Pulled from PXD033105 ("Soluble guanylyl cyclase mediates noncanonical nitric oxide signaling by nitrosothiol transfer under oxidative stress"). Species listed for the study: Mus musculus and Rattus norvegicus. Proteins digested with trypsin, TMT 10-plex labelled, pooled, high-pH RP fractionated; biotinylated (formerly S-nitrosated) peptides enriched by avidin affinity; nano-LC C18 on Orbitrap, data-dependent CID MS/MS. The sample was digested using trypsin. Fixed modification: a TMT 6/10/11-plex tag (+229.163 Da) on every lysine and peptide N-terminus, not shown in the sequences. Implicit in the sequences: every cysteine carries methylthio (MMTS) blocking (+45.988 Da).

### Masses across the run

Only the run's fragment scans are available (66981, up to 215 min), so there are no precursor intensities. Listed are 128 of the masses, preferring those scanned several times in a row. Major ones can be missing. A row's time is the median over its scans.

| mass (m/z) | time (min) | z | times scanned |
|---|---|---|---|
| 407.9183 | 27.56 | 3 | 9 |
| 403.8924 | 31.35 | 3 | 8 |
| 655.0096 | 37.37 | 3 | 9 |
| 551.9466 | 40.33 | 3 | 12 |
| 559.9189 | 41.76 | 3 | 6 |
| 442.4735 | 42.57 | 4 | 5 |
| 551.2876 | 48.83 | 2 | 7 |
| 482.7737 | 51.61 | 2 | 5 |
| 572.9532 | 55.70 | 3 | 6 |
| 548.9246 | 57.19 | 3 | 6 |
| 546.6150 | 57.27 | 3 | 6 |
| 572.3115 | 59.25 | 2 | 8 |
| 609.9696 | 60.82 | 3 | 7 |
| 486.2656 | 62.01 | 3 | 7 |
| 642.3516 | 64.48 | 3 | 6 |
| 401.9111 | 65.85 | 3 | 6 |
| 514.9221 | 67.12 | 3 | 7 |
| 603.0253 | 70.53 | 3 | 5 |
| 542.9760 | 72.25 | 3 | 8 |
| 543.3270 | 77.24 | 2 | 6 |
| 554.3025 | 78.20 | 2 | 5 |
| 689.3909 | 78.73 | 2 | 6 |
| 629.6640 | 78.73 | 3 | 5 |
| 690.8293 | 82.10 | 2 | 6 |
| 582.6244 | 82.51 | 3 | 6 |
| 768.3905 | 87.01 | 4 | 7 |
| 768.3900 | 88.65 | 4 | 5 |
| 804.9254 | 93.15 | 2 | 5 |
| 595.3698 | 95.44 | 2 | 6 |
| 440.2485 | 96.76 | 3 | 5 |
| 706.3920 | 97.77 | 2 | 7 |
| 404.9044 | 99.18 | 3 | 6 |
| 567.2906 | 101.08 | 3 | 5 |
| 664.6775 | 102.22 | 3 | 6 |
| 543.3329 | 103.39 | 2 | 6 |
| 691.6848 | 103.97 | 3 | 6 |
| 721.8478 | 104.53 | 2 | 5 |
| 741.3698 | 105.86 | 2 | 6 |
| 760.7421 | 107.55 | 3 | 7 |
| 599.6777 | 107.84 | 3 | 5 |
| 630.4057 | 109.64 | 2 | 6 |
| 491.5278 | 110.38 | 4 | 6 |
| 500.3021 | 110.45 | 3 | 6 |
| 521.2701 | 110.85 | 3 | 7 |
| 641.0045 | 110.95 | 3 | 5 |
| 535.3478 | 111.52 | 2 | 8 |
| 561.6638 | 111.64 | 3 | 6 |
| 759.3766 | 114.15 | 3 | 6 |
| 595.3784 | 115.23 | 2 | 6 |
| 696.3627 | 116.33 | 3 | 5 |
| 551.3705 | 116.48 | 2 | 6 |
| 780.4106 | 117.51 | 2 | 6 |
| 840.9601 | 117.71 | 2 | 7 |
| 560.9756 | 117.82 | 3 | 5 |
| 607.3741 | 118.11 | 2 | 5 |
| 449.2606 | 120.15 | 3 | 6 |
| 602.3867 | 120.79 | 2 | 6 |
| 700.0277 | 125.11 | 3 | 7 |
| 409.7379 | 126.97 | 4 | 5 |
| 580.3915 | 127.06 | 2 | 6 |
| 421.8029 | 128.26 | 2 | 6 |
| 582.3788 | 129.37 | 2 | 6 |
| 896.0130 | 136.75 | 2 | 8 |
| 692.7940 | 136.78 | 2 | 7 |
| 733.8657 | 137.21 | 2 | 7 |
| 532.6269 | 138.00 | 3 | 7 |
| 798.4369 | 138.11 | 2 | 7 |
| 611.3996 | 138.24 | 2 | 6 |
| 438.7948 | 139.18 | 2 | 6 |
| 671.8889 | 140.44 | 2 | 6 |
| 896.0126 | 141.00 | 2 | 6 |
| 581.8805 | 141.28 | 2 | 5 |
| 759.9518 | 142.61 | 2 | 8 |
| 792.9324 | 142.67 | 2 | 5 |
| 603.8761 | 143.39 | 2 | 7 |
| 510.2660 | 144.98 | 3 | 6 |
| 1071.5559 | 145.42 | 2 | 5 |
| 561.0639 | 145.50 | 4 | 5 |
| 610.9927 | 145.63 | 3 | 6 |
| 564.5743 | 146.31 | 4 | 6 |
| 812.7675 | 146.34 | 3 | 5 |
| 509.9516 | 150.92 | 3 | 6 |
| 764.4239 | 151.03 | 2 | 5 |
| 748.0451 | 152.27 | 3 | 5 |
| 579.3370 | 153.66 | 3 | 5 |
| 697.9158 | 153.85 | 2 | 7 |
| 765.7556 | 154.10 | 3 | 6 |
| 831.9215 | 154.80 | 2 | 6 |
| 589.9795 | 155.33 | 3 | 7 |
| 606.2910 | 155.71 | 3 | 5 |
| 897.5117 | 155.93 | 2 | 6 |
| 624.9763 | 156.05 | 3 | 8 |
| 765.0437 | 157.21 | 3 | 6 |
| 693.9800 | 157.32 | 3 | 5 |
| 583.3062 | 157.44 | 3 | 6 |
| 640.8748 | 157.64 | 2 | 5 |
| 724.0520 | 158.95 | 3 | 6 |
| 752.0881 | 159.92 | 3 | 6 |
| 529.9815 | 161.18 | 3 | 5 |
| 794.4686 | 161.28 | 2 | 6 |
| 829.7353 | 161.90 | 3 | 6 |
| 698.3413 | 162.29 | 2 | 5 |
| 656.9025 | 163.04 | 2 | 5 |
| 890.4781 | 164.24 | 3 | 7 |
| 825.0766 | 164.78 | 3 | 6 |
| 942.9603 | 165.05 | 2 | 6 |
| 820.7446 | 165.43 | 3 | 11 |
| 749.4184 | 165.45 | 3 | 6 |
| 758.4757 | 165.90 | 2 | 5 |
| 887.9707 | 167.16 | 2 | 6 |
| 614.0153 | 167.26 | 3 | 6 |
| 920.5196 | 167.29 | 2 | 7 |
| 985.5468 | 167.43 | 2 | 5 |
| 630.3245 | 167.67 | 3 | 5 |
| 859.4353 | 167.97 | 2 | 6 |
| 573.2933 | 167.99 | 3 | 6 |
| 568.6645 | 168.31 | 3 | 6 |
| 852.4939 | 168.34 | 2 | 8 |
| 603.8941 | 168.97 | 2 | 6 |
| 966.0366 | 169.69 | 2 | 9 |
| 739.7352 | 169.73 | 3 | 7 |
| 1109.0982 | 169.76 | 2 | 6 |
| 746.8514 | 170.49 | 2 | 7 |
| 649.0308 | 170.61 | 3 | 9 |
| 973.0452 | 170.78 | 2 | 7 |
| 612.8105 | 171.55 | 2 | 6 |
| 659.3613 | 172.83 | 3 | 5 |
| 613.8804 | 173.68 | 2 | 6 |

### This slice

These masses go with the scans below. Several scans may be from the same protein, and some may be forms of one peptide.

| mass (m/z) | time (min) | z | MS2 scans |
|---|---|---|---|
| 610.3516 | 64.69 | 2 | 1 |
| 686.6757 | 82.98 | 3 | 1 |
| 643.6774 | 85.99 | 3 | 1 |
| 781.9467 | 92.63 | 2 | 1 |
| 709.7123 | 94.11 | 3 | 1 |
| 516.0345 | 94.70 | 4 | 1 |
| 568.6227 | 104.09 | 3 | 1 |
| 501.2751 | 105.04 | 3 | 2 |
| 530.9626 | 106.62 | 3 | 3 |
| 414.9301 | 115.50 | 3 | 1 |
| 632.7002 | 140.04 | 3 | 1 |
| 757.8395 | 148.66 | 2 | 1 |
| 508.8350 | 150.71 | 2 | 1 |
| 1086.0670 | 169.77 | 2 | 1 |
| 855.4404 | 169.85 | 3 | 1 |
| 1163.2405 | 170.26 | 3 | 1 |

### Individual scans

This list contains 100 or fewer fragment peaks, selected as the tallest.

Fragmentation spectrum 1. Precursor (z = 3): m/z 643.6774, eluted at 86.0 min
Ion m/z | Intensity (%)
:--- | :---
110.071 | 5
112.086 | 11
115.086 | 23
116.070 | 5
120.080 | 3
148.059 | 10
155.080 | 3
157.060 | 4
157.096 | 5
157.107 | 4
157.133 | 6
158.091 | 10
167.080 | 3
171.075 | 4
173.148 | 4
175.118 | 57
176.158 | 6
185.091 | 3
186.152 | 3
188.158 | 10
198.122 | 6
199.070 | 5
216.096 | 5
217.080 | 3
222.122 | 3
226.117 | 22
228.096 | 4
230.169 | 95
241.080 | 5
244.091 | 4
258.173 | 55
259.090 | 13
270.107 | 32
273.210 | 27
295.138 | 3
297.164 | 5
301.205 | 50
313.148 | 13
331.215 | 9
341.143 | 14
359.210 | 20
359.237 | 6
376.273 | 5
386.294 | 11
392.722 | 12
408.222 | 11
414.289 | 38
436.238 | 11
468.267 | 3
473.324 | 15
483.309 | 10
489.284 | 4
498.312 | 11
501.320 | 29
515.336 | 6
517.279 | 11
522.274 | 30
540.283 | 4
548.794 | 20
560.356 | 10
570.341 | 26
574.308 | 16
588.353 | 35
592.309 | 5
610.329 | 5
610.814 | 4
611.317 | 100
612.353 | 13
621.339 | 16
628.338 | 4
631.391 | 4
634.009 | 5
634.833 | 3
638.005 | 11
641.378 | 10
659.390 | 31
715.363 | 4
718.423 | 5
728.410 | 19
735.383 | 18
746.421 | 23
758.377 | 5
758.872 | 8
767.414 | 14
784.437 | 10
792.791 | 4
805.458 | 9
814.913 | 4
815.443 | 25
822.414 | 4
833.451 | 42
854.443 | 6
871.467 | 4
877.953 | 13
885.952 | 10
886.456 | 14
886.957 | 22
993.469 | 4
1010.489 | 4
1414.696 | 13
Fragment matches:
- 175.118: y1
- 331.215: y2
- 515.336: y4
- 258.173: y4^2
- 784.437: y7
- 392.722: y7^2
- 871.467: y8
- 436.238: y8^2
- 548.794: y10^2
- 592.309: y11^2
- 758.377: y15^2
- 814.913: y16^2
- 301.205: b1
- 414.289: b2
- 501.320: b3
- 588.353: b4
- 659.390: b5
- 746.421: b6
- 833.451: b7
- 1414.696: b13
- 877.953: b16^2
- 157.107: y1-H2O
- 158.091: y1-NH3
- 498.312: y4-NH3
- 612.353: y5-H2O
- 767.414: y7-NH3
- 854.443: y8-NH3
- 540.283: y10-NH3^2
- 483.309: b3-H2O
- 570.341: b4-H2O
- 641.378: b5-H2O
- 728.410: b6-H2O
- 815.443: b7-H2O
- 273.210: a1
- 386.294: a2
- 473.324: a3
- 560.356: a4
- 631.391: a5
- 718.423: a6
- 805.458: a7
- 638.005: p-NH3^3
- 155.080: PG internal
- 157.096: SP-CO internal
- 167.080: SP-H2O internal
- 185.091: SP internal
- 198.122: PQ-CO internal
- 216.096: QS internal
- 226.117: PQ internal
- 244.091: GDA internal
- 270.107: PGD internal
- 295.138: SPQ-H2O internal
- 313.148: SPQ internal
- 341.143: PGDA internal
- 610.329: PGDALR internal
- 112.086: R-NH3 immonium
- 230.169: tag ion
- 758.872: y15^2 M+1
Best hit: AISSASSPQSPGDALRR (confidence 99%)

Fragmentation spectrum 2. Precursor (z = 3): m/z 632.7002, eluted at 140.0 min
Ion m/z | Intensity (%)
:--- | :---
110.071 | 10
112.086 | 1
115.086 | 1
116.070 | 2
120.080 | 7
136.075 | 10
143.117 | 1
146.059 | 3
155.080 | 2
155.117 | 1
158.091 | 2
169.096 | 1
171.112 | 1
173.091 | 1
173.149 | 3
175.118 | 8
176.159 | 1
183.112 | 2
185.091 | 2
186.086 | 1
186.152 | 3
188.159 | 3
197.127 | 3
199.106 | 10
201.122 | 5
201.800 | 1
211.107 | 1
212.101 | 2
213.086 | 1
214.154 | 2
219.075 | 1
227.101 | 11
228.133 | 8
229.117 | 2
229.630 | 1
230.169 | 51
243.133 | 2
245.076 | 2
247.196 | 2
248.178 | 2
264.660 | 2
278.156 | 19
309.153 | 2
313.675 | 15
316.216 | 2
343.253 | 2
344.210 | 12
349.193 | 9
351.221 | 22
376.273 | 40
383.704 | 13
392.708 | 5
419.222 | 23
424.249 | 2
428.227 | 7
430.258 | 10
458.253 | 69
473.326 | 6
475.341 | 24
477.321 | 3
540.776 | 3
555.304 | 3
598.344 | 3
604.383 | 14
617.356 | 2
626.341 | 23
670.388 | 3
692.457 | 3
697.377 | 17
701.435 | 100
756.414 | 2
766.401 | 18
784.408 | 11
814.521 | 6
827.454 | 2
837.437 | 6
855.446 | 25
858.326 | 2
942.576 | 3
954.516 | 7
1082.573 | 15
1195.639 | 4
Fragment matches:
- 376.273: y1
- 475.341: y2
- 604.383: y3
- 701.435: y4
- 351.221: y4^2
- 814.521: y5
- 942.576: y6
- 344.210: b1
- 458.253: b2
- 555.304: b3
- 626.341: b4
- 697.377: b5
- 784.408: b6
- 855.446: b7
- 954.516: b8
- 1082.573: b9
- 766.401: b6-H2O
- 837.437: b7-H2O
- 316.216: a1
- 430.258: a2
- 598.344: a4
- 756.414: a6
- 827.454: a7
- 143.117: AV-CO internal
- 169.096: PA internal
- 171.112: AV internal
- 199.106: PE-CO internal
- 201.122: EV-CO internal
- 211.107: EV-H2O internal
- 212.101: NP internal
- 227.101: PE internal
- 228.133: VQ internal
- 229.117: EV internal
- 230.169: tag ion
Best hit: NNPAASAVQIPEVK (confidence 99%)

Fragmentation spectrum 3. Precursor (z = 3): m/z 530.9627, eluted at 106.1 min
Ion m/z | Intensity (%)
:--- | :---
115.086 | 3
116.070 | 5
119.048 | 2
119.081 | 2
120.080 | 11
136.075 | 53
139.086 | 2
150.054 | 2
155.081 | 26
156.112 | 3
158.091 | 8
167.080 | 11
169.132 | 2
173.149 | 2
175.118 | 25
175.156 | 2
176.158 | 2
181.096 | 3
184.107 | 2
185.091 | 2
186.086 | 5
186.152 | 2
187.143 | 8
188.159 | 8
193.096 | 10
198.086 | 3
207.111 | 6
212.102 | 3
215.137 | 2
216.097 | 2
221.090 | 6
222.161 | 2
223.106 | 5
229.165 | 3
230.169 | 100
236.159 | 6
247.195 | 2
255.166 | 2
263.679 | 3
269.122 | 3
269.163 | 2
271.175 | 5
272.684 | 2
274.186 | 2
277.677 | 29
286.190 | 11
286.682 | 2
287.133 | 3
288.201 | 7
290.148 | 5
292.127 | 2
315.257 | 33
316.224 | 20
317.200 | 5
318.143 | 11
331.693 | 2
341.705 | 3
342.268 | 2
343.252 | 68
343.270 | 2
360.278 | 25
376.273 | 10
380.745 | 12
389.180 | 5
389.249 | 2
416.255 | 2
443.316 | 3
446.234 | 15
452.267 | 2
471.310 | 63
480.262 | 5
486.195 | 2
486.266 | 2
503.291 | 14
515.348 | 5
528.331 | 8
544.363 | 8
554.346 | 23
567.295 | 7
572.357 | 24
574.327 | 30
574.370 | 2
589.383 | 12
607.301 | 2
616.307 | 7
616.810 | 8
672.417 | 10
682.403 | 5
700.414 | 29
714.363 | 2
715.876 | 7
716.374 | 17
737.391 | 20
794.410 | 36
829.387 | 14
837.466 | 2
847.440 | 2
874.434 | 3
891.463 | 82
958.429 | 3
Fragment matches:
- 175.118: y1
- 288.201: y2
- 389.249: y3
- 503.291: y4
- 574.327: y5
- 737.391: y6
- 794.410: y7
- 891.463: y8
- 446.234: y8^2
- 343.252: b1
- 471.310: b2
- 572.357: b3
- 700.414: b4
- 158.091: y1-NH3
- 271.175: y2-NH3
- 486.266: y4-NH3
- 874.434: y8-NH3
- 616.307: y11-NH3^2
- 554.346: b3-H2O
- 682.403: b4-H2O
- 837.466: b6-NH3
- 315.257: a1
- 443.316: a2
- 544.363: a3
- 672.417: a4
- 155.081: PG internal
- 186.086: AN internal
- 187.143: TL-CO internal
- 193.096: GY-CO internal
- 198.086: NT-H2O internal
- 215.137: TL internal
- 216.097: NT internal
- 221.090: GY internal
- 269.122: ANT-H2O internal
- 287.133: ANT internal
- 292.127: GYA internal
- 318.143: PGY internal
- 389.180: PGYA internal
- 136.075: Y immonium
- 230.169: tag ion
- 616.810: y11-NH3^2 M+1
Best hit: IQTQPGYANTLR (confidence 99%)

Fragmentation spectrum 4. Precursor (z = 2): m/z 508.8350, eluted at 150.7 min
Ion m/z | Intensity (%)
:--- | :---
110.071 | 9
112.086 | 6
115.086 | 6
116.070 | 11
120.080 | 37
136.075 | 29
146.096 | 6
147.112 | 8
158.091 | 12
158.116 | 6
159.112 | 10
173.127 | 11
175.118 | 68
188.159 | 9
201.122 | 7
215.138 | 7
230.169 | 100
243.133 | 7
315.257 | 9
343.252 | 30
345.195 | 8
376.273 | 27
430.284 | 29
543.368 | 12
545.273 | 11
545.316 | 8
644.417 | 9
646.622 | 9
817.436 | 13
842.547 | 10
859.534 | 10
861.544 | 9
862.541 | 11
Fragment matches: nothing assigned
Best hit: none found

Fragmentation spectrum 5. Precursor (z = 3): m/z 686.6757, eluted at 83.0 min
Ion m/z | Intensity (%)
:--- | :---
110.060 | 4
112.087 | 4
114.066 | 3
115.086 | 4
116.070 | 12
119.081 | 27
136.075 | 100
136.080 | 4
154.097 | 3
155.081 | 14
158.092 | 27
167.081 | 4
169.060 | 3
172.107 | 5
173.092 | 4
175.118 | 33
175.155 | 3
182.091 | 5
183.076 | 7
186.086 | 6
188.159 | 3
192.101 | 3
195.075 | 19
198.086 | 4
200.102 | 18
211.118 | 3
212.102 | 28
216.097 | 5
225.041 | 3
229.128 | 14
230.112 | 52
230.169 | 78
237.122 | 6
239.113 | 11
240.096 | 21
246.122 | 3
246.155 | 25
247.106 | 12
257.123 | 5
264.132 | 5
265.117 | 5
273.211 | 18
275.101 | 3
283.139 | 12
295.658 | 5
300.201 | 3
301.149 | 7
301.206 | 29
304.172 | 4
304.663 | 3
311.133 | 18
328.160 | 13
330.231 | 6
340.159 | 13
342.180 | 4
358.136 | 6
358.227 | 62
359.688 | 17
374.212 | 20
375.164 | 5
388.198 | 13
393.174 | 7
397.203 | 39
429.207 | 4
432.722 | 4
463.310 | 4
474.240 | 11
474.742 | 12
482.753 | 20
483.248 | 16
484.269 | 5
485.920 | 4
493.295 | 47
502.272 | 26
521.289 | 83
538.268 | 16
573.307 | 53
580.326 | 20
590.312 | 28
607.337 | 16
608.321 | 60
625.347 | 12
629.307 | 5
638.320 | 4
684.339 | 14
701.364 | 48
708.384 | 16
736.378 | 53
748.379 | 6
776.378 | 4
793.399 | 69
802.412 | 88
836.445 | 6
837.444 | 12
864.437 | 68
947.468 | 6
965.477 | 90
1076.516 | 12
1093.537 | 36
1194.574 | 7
Fragment matches:
- 175.118: y1
- 246.155: y2
- 374.212: y3
- 502.272: y4
- 573.307: y5
- 701.364: y6
- 802.412: y7
- 1194.574: y10
- 301.206: b1
- 358.227: b2
- 521.289: b3
- 608.321: b4
- 736.378: b5
- 793.399: b6
- 864.437: b7
- 965.477: b8
- 1093.537: b9
- 158.092: y1-NH3
- 229.128: y2-NH3
- 684.339: y6-NH3
- 474.240: y8-H2O^2
- 538.268: y9-H2O^2
- 590.312: b4-H2O
- 776.378: b6-NH3
- 947.468: b8-H2O
- 1076.516: b9-NH3
- 273.211: a1
- 330.231: a2
- 493.295: a3
- 580.326: a4
- 708.384: a5
- 836.445: a7
- 155.081: AT-H2O internal
- 172.107: QA-CO internal
- 173.092: AT internal
- 186.086: QG internal
- 198.086: SQ-H2O internal
- 200.102: QA internal
- 212.102: TQ-H2O internal
- 216.097: SQ internal
- 230.112: TQ internal
- 237.122: YT-CO internal
- 247.106: YT-H2O internal
- 257.123: QQ internal
- 265.117: YT internal
- 283.139: ATQ-H2O internal
- 301.149: ATQ internal
- 328.160: QAQ internal
- 375.164: TQY-H2O internal
- 393.174: TQY internal
- 429.207: TQAQ internal
- 112.087: R-NH3 immonium
- 136.075: Y immonium
- 230.169: tag ion
- 474.742: y8-H2O^2 M+1
Best hit: AGYSQGATQYTQAQQAR (confidence 99%)

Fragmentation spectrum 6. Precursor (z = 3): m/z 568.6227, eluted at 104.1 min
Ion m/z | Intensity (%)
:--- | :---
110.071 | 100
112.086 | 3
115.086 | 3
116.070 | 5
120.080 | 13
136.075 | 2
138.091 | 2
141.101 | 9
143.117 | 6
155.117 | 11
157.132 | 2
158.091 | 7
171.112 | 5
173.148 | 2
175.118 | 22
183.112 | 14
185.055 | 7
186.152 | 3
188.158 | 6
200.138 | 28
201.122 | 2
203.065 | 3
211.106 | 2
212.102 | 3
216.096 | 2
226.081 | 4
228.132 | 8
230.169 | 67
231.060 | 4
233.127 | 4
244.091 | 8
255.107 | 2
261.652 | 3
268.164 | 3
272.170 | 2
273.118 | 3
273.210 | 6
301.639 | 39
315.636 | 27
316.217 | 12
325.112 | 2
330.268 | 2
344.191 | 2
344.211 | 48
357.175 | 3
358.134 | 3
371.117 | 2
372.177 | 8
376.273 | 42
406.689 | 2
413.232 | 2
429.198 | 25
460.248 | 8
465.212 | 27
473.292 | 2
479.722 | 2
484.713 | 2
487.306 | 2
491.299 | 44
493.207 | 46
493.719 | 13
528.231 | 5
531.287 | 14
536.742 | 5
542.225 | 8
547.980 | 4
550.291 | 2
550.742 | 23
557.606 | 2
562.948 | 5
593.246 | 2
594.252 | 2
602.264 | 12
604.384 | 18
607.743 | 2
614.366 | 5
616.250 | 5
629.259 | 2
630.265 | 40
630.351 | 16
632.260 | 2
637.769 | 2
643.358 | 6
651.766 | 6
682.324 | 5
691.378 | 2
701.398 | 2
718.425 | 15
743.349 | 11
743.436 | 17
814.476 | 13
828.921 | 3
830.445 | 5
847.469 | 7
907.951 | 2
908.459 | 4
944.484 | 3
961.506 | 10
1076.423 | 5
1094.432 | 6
Fragment matches:
- 376.273: y1
- 491.299: y2
- 604.384: y3
- 718.425: y4
- 847.469: y5
- 961.506: y6
- 344.211: b1
- 493.207: b2
- 630.265: b3
- 315.636: b3^2
- 743.349: b4
- 372.177: b4^2
- 429.198: b5^2
- 493.719: b6^2
- 550.742: b7^2
- 473.292: y2-H2O
- 701.398: y4-NH3
- 830.445: y5-NH3
- 944.484: y6-NH3
- 484.713: b6-H2O^2
- 542.225: b7-NH3^2
- 316.217: a1
- 465.212: a2
- 602.264: a3
- 562.948: p-NH3^3
- 200.138: LN-CO internal
- 216.096: NE-CO internal
- 226.081: NE-H2O internal
- 228.132: LN internal
- 244.091: NE internal
- 357.175: LNE internal
- 358.134: NEN internal
- 110.071: H immonium
- 230.169: tag ion
Best hit: NCHLNENIDK (confidence 99%)

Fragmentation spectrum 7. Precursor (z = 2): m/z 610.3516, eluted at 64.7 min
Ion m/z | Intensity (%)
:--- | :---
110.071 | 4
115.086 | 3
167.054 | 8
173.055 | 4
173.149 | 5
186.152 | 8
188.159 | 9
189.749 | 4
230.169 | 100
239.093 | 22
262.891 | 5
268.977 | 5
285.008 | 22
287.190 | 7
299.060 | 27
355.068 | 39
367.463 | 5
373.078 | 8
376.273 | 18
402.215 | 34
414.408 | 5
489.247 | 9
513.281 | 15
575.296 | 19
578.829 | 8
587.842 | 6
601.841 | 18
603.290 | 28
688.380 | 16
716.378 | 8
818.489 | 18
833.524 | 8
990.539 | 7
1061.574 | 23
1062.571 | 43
Fragment matches:
- 376.273: y1
- 818.489: y5
- 287.190: b1
- 402.215: b2
- 489.247: b3
- 603.290: b4
- 716.378: b5
- 575.296: a4
- 688.380: a5
- 601.841: p-NH3^2
- 230.169: tag ion
Best hit: GDSNIQK (confidence 99%)

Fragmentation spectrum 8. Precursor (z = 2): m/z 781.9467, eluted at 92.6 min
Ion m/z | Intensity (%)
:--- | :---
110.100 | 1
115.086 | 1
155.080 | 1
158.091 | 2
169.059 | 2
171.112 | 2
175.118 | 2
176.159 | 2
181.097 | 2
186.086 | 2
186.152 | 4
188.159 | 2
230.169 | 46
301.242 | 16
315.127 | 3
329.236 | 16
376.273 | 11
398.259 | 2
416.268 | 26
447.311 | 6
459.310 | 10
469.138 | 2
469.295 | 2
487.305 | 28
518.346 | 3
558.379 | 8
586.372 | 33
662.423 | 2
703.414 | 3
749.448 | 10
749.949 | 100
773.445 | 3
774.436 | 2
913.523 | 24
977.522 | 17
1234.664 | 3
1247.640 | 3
Fragment matches:
- 376.273: y1
- 447.311: y2
- 518.346: y3
- 977.522: y7
- 1234.664: y10
- 329.236: b1
- 416.268: b2
- 487.305: b3
- 586.372: b4
- 913.523: y7-CH4SO
- 398.259: b2-H2O
- 469.295: b3-H2O
- 301.242: a1
- 459.310: a3
- 558.379: a4
- 749.949: p-CH4SO^2
- 171.112: AV internal
- 230.169: tag ion
Best hit: VSAVPTNM(ox)AAK (confidence 99%)

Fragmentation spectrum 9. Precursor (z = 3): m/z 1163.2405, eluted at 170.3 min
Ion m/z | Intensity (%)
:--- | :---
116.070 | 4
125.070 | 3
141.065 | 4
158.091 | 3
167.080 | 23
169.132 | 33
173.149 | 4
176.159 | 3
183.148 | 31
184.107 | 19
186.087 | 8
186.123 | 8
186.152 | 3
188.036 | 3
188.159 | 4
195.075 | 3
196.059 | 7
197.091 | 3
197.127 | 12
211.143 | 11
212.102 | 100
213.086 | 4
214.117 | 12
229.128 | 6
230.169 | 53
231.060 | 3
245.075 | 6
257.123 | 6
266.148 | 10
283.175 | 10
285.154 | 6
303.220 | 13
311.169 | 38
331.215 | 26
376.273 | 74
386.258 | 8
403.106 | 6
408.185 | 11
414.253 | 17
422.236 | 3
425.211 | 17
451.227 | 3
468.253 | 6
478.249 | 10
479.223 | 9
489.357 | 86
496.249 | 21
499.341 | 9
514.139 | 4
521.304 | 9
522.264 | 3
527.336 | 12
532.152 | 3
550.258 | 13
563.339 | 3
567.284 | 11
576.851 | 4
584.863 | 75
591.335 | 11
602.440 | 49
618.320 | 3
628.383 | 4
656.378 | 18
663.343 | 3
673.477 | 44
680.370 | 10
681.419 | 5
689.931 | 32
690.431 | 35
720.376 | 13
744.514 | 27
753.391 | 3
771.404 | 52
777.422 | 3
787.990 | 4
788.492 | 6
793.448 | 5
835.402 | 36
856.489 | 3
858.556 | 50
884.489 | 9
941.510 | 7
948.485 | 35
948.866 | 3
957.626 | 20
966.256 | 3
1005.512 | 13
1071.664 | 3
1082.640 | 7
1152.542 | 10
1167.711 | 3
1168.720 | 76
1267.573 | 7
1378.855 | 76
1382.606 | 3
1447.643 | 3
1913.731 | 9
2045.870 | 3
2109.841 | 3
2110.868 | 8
Fragment matches:
- 376.273: y1
- 489.357: y2
- 602.440: y3
- 673.477: y4
- 744.514: y5
- 858.556: y6
- 957.626: y7
- 1071.664: y8
- 1168.720: y9
- 584.863: y9^2
- 1378.855: y11
- 689.931: y11^2
- 787.990: y13^2
- 331.215: b1
- 478.249: b2
- 591.335: b3
- 720.376: b4
- 835.402: b5
- 948.485: b6
- 1005.512: b7
- 1152.542: b8
- 1267.573: b9
- 1382.606: b10
- 1913.731: b15
- 2109.841: b17
- 681.419: y11-NH3^2
- 414.253: b2-CH4SO
- 527.336: b3-CH4SO
- 656.378: b4-CH4SO
- 771.404: b5-CH4SO
- 884.489: b6-CH4SO
- 941.510: b7-CH4SO
- 1447.643: b11-CH4SO
- 2045.870: b17-CH4SO
- 303.220: a1
- 563.339: a3
- 158.091: NA-CO internal
- 169.132: PV-CO internal
- 183.148: PL-CO internal
- 184.107: PN-CO internal
- 186.087: NA internal
- 186.123: NV-CO internal
- 197.127: PV internal
- 211.143: PL internal
- 212.102: PN internal
- 213.086: DP internal
- 214.117: NV internal
- 231.060: DD internal
- 245.075: ED internal
- 257.123: NAA internal
- 285.154: VNA internal
- 311.169: PNV internal
- 403.106: GDDD internal
- 422.236: PLPN internal
- 425.211: PNVN internal
- 496.249: PNVNA internal
- 521.304: PLPNV internal
- 567.284: PNVNAA internal
- 230.169: tag ion
- 690.431: y11^2 M+1
- 788.492: y13^2 M+1
Best hit: TM(ox)LEDLGM(ox)DDEGDDDPVPLPNVNAAILK (confidence 99%)

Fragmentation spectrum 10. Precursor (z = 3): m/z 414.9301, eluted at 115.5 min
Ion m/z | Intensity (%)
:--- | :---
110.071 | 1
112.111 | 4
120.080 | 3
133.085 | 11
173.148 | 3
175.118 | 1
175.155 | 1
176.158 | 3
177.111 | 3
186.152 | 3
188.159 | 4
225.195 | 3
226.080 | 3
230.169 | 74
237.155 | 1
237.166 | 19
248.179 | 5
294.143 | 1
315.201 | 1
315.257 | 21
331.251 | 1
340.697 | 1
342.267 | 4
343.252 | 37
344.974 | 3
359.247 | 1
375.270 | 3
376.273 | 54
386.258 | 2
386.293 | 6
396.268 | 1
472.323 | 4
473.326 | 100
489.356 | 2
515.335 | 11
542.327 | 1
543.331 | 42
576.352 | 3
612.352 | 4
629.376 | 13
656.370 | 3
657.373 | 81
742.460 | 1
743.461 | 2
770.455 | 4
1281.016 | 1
Fragment matches:
- 376.273: y1
- 473.326: y2
- 237.166: y2^2
- 343.252: b1
- 543.331: b3
- 657.373: b4
- 770.455: b5
- 359.247: y1-NH3
- 315.257: a1
- 386.293: a2
- 515.335: a3
- 629.376: a4
- 742.460: a5
- 230.169: tag ion
Best hit: IAENLPK (confidence 95%)

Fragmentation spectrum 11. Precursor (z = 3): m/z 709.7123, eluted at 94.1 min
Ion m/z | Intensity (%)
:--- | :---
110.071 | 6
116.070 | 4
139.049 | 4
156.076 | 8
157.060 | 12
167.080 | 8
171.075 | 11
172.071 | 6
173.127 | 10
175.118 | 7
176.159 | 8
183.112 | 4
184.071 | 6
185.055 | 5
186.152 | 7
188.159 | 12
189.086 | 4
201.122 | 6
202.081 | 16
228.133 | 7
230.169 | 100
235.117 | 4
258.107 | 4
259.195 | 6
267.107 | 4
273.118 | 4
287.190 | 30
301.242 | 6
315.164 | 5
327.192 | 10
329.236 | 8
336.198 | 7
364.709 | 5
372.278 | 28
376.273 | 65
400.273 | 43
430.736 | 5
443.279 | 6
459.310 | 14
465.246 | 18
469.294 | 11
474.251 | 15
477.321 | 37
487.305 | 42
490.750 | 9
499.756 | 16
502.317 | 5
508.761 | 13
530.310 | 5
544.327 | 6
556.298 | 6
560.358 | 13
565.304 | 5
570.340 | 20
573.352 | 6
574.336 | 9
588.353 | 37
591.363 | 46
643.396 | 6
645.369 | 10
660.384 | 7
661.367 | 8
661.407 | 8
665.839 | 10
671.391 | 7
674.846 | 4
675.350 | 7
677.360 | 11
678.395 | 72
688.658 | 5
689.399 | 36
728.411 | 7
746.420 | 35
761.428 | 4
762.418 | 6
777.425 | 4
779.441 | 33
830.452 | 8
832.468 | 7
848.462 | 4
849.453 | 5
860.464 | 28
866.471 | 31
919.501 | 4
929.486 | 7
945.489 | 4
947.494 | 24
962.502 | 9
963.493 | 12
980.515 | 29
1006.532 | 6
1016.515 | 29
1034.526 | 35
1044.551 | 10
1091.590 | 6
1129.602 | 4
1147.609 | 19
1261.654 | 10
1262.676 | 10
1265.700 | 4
Fragment matches:
- 376.273: y1
- 477.321: y2
- 591.363: y3
- 678.395: y4
- 779.441: y5
- 866.471: y6
- 980.515: y7
- 287.190: b1
- 400.273: b2
- 487.305: b3
- 588.353: b4
- 689.399: b5
- 746.420: b6
- 860.464: b7
- 947.494: b8
- 1034.526: b9
- 1147.609: b10
- 1261.654: b11
- 573.352: y3-H2O
- 574.336: y3-NH3
- 660.384: y4-H2O
- 661.367: y4-NH3
- 761.428: y5-H2O
- 762.418: y5-NH3
- 848.462: y6-H2O
- 849.453: y6-NH3
- 962.502: y7-H2O
- 963.493: y7-NH3
- 469.294: b3-H2O
- 570.340: b4-H2O
- 671.391: b5-H2O
- 728.411: b6-H2O
- 929.486: b8-H2O
- 1016.515: b9-H2O
- 1129.602: b10-H2O
- 259.195: a1
- 372.278: a2
- 459.310: a3
- 560.358: a4
- 661.407: a5
- 832.468: a7
- 919.501: a8
- 1006.532: a9
- 171.075: ST-H2O internal
- 172.071: GN internal
- 173.127: LS-CO internal
- 183.112: LS-H2O internal
- 184.071: NS-H2O internal
- 189.086: ST internal
- 201.122: LS internal
- 202.081: NS internal
- 228.133: LN internal
- 273.118: TGN internal
- 315.164: SLN internal
- 230.169: tag ion
Best hit: GLSTTGNSSLNSTSNTK (confidence 99%)

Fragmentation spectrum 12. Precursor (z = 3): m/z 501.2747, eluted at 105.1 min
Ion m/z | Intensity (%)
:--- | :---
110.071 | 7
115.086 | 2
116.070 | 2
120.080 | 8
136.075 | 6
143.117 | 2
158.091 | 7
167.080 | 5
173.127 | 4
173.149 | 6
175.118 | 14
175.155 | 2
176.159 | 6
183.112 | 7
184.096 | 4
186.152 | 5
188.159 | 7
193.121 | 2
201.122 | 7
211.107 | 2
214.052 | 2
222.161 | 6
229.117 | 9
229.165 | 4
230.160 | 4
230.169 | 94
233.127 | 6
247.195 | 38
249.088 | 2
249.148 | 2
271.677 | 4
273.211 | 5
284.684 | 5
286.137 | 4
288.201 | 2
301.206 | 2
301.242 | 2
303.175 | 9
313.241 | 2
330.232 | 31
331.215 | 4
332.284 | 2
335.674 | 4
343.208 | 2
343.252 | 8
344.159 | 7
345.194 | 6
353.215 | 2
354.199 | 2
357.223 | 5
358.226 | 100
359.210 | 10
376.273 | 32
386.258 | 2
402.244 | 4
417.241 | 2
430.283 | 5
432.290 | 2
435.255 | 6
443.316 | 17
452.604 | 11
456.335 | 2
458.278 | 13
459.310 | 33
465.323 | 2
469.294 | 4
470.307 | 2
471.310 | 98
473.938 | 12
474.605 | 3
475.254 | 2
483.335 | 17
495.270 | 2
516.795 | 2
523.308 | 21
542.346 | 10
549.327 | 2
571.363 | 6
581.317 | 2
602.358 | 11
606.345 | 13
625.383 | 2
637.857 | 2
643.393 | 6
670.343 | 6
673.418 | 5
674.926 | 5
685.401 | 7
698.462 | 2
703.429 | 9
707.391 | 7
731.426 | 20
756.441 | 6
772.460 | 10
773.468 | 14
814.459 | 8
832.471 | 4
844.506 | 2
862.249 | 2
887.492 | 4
Fragment matches:
- 376.273: y1
- 523.308: y2
- 670.343: y3
- 335.674: y3^2
- 358.226: b1
- 471.310: b2
- 731.426: b4
- 832.471: b5
- 459.310: y2-CH4SO
- 606.345: y3-CH4SO
- 707.391: y4-CH4SO
- 814.459: b5-H2O
- 330.232: a1
- 443.316: a2
- 703.429: a4
- 495.270: p-H2O^3
- 475.254: IPYT internal
- 136.075: Y immonium
- 230.169: tag ion
Best hit: QIPYTM(ox)M(ox)K (confidence 99%)

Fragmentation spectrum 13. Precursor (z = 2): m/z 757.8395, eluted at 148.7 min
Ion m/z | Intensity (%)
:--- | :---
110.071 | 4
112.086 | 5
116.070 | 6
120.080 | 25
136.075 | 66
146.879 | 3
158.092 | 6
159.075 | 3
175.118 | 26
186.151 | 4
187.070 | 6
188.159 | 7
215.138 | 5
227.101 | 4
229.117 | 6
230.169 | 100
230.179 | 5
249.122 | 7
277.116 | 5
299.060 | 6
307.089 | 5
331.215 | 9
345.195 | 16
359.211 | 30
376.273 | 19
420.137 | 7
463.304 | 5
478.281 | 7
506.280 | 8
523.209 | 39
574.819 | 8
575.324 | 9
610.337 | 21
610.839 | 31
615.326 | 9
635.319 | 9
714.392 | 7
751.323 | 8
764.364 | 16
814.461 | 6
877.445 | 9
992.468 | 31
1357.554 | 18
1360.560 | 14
Fragment matches:
- 175.118: y1
- 523.209: y4
- 751.323: y6
- 359.211: b1
- 506.280: b2
- 635.319: b3
- 764.364: b4
- 877.445: b5
- 992.468: b6
- 158.092: y1-NH3
- 307.089: y2-NH3
- 331.215: a1
- 478.281: a2
- 112.086: R-NH3 immonium
- 120.080: F immonium
- 230.169: tag ion
Best hit: EFEELDAQCR (confidence 99%)

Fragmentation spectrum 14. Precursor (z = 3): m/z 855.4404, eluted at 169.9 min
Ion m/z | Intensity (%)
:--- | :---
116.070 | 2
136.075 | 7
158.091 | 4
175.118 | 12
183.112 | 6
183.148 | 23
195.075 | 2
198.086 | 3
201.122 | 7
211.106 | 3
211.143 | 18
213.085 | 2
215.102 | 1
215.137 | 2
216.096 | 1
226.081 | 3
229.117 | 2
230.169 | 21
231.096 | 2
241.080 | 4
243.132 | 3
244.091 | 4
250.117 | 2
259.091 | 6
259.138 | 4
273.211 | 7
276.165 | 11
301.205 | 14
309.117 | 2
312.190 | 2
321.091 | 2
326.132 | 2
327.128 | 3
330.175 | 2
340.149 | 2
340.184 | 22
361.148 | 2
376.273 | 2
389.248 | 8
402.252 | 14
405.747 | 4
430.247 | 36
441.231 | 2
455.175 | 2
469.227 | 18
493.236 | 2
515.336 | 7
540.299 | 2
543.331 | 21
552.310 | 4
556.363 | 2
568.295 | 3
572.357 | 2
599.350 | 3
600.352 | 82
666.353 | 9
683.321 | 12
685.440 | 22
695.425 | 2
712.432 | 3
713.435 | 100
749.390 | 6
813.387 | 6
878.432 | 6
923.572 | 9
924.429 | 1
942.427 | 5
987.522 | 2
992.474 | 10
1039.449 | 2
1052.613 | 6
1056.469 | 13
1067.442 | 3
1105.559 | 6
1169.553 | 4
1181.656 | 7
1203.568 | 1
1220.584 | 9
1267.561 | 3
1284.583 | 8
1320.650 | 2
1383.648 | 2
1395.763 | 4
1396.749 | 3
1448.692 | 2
Fragment matches:
- 175.118: y1
- 276.165: y2
- 389.248: y3
- 552.310: y4
- 666.353: y5
- 813.387: y6
- 942.427: y7
- 1056.469: y8
- 1169.553: y9
- 1284.583: y10
- 1383.648: y11
- 301.205: b1
- 430.247: b2
- 543.331: b3
- 600.352: b4
- 713.435: b5
- 923.572: b7
- 1052.613: b8
- 1181.656: b9
- 158.091: y1-NH3
- 259.138: y2-NH3
- 749.390: y6-CH4SO
- 878.432: y7-CH4SO
- 992.474: y8-CH4SO
- 1039.449: y8-NH3
- 1105.559: y9-CH4SO
- 1220.584: y10-CH4SO
- 1267.561: y10-NH3
- 683.321: y11-H2O^2
- 1448.692: y12-CH4SO
- 695.425: b5-H2O
- 273.211: a1
- 402.252: a2
- 515.336: a3
- 572.357: a4
- 685.440: a5
- 183.148: IP-CO internal
- 201.122: EV-CO internal
- 211.106: EV-H2O internal
- 211.143: IP internal
- 215.102: VD internal
- 215.137: LT internal
- 216.096: NE-CO internal
- 226.081: NE-H2O internal
- 229.117: EV internal
- 231.096: EE-CO internal
- 241.080: EE-H2O internal
- 243.132: EL internal
- 244.091: NE internal
- 259.091: EE internal
- 340.184: PLE internal
- 469.227: PLEE internal
- 568.295: PLEEV internal
- 136.075: Y immonium
- 230.169: tag ion
Best hit: AELGIPLEEVDLNEM(ox)NYLTR (confidence 99%)

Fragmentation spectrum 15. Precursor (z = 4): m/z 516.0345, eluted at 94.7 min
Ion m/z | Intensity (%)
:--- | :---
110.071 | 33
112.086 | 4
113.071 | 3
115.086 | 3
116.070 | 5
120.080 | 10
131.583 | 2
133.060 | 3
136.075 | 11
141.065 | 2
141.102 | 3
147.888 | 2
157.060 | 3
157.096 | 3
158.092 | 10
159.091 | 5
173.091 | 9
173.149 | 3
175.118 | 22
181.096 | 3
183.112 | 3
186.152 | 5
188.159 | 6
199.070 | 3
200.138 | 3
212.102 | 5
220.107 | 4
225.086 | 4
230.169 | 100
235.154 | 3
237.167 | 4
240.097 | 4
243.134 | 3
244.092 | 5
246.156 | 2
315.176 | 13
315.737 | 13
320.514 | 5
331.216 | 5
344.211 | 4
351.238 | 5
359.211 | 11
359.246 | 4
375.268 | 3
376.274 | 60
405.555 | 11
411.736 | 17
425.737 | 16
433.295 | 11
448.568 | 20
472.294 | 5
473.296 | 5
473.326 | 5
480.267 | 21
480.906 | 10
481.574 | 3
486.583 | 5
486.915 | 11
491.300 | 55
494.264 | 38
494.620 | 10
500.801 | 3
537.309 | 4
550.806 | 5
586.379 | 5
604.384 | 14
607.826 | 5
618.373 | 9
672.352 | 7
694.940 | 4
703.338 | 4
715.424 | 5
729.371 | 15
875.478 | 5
Against scan 6, the neutral mass is about 357.26 Da heavier. The peaks in common include scan 6's y1, y2 and y3. Shifted by that mass, divided by the ion's charge: that scan's b3^2 to 494.264 (b4^2 here), b4^2 to 550.806 (b5^2 here), b5^2 to 607.826 (b6^2 here), b6^2 to 672.352 (b7^2 here), b7^2 to 729.371 (b8^2 here).
Fragment matches:
- 376.274: y1
- 491.300: y2
- 246.156: y2^2
- 604.384: y3
- 351.238: b2^2
- 425.737: b3^2
- 494.264: b4^2
- 550.806: b5^2
- 607.826: b6^2
- 405.555: b6^3
- 672.352: b7^2
- 448.568: b7^3
- 729.371: b8^2
- 486.583: b8^3
- 359.246: y1-NH3
- 586.379: y3-H2O
- 244.092: NE internal
- 110.071: H immonium
- 230.169: tag ion
Best hit: KNCHLNENIDK (confidence 99%)

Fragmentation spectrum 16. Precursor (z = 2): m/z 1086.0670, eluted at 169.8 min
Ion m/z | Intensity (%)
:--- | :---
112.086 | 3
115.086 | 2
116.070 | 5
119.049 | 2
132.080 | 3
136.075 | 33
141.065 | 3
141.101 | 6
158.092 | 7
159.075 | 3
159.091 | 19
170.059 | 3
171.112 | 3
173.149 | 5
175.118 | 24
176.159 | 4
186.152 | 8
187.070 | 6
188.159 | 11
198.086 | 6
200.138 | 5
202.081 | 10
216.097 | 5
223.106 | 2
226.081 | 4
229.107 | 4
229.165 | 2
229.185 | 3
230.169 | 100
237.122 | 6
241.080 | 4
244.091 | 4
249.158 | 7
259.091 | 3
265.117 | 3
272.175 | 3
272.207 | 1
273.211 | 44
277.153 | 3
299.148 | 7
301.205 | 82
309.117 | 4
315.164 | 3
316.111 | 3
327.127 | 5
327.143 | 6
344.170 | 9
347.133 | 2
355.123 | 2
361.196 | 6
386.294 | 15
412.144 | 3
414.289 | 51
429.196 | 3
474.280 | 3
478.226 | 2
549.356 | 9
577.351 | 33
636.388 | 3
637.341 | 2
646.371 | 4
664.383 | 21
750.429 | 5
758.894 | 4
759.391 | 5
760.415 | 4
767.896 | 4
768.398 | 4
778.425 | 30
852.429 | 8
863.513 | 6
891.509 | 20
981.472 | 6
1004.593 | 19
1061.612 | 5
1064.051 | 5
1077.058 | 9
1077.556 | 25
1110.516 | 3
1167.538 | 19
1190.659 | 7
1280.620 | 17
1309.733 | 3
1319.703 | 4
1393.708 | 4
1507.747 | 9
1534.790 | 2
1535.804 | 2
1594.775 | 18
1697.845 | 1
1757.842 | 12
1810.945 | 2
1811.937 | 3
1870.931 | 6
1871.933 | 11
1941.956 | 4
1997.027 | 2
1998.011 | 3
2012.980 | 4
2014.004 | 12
Fragment matches:
- 175.118: y1
- 361.196: y2
- 474.280: y3
- 637.341: y4
- 852.429: y6
- 981.472: y7
- 1110.516: y8
- 1167.538: y9
- 1280.620: y10
- 1393.708: y11
- 1507.747: y12
- 1594.775: y13
- 1757.842: y14
- 1870.931: y15
- 301.205: b1
- 414.289: b2
- 577.351: b3
- 664.383: b4
- 778.425: b5
- 891.509: b6
- 1004.593: b7
- 1061.612: b8
- 1190.659: b9
- 1319.703: b10
- 1534.790: b12
- 1697.845: b13
- 1810.945: b14
- 1997.027: b15
- 158.092: y1-NH3
- 344.170: y2-NH3
- 646.371: b4-H2O
- 760.415: b5-H2O
- 273.211: a1
- 386.294: a2
- 549.356: a3
- 636.388: a4
- 750.429: a5
- 863.513: a6
- 1077.058: p-H2O^2
- 1077.556: p-NH3^2
- 159.075: GE-CO internal
- 171.112: LG internal
- 187.070: GE internal
- 198.086: NT-H2O internal
- 202.081: SN internal
- 216.097: NT internal
- 226.081: EN-H2O internal
- 237.122: TY-CO internal
- 241.080: EE-H2O internal
- 244.091: EN internal
- 249.158: LY-CO internal
- 259.091: EE internal
- 265.117: TY internal
- 277.153: LY internal
- 315.164: SNI internal
- 316.111: GEE internal
- 429.196: LGEE internal
- 478.226: LYSN internal
- 112.086: R-NH3 immonium
- 136.075: Y immonium
- 159.091: W immonium
- 230.169: tag ion
- 1535.804: b12 M+1
- 1871.933: y15 M+1
Best hit: ALYSNILGEENTYLWR (confidence 99%)

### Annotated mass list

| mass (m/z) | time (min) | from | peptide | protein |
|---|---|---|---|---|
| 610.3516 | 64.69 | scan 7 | GDSNIQK | Ptpn2 |
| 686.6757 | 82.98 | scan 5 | AGYSQGATQYTQAQQAR | Zfr |
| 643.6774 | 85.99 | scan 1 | AISSASSPQSPGDALRR | Zfr |
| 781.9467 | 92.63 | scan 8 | VSAVPTNM(ox)AAK | Zfr |
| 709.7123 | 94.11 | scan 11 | GLSTTGNSSLNSTSNTK | Zfr |
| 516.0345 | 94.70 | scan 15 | KNCHLNENIDK | Idi1 |
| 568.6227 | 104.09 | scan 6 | NCHLNENIDK | Idi1 |
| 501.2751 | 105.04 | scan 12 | QIPYTM(ox)M(ox)K | Slc25a3 |
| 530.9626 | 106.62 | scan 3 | IQTQPGYANTLR | Slc25a3 |
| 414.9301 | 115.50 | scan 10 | IAENLPK | Zfr |
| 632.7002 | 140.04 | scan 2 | NNPAASAVQIPEVK | Zfr |
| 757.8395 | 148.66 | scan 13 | EFEELDAQCR | Ptpn2 |
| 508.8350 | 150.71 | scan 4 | unassigned | - |
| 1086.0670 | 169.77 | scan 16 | ALYSNILGEENTYLWR | Slc25a3 |
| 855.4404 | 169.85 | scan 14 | AELGIPLEEVDLNEM(ox)NYLTR | Idi1 |
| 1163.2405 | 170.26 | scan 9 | TM(ox)LEDLGM(ox)DDEGDDDPVPLPNVNAAILK | Skp1 |

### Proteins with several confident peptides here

- Scans 1, 2, 5, 8, 10 and 11: 6 peptides of Zinc finger RNA-binding protein (Zfr, Q562A2, Rattus norvegicus). These scans cover residues 192-208, 466-493, 527-540, 823-829 and 953-969 of its 1073 residues.
- Scans 3, 12 and 16: 3 peptides of Solute carrier family 25 member 3 (Slc25a3, P16036, Rattus norvegicus). These scans cover residues 140-155, 184-195 and 221-228 of its 356 residues.
- Scans 6, 14 and 15: 3 peptides of Isopentenyl-diphosphate Delta-isomerase 1 (Idi1, O35760, Rattus norvegicus). These scans cover residues 37-47 and 114-133 of its 227 residues.
- Scans 7 and 13: 2 peptides of Tyrosine-protein phosphatase non-receptor type 2 (Ptpn2, P35233, Rattus norvegicus). These scans cover residues 8-17 and 281-287 of its 416 residues.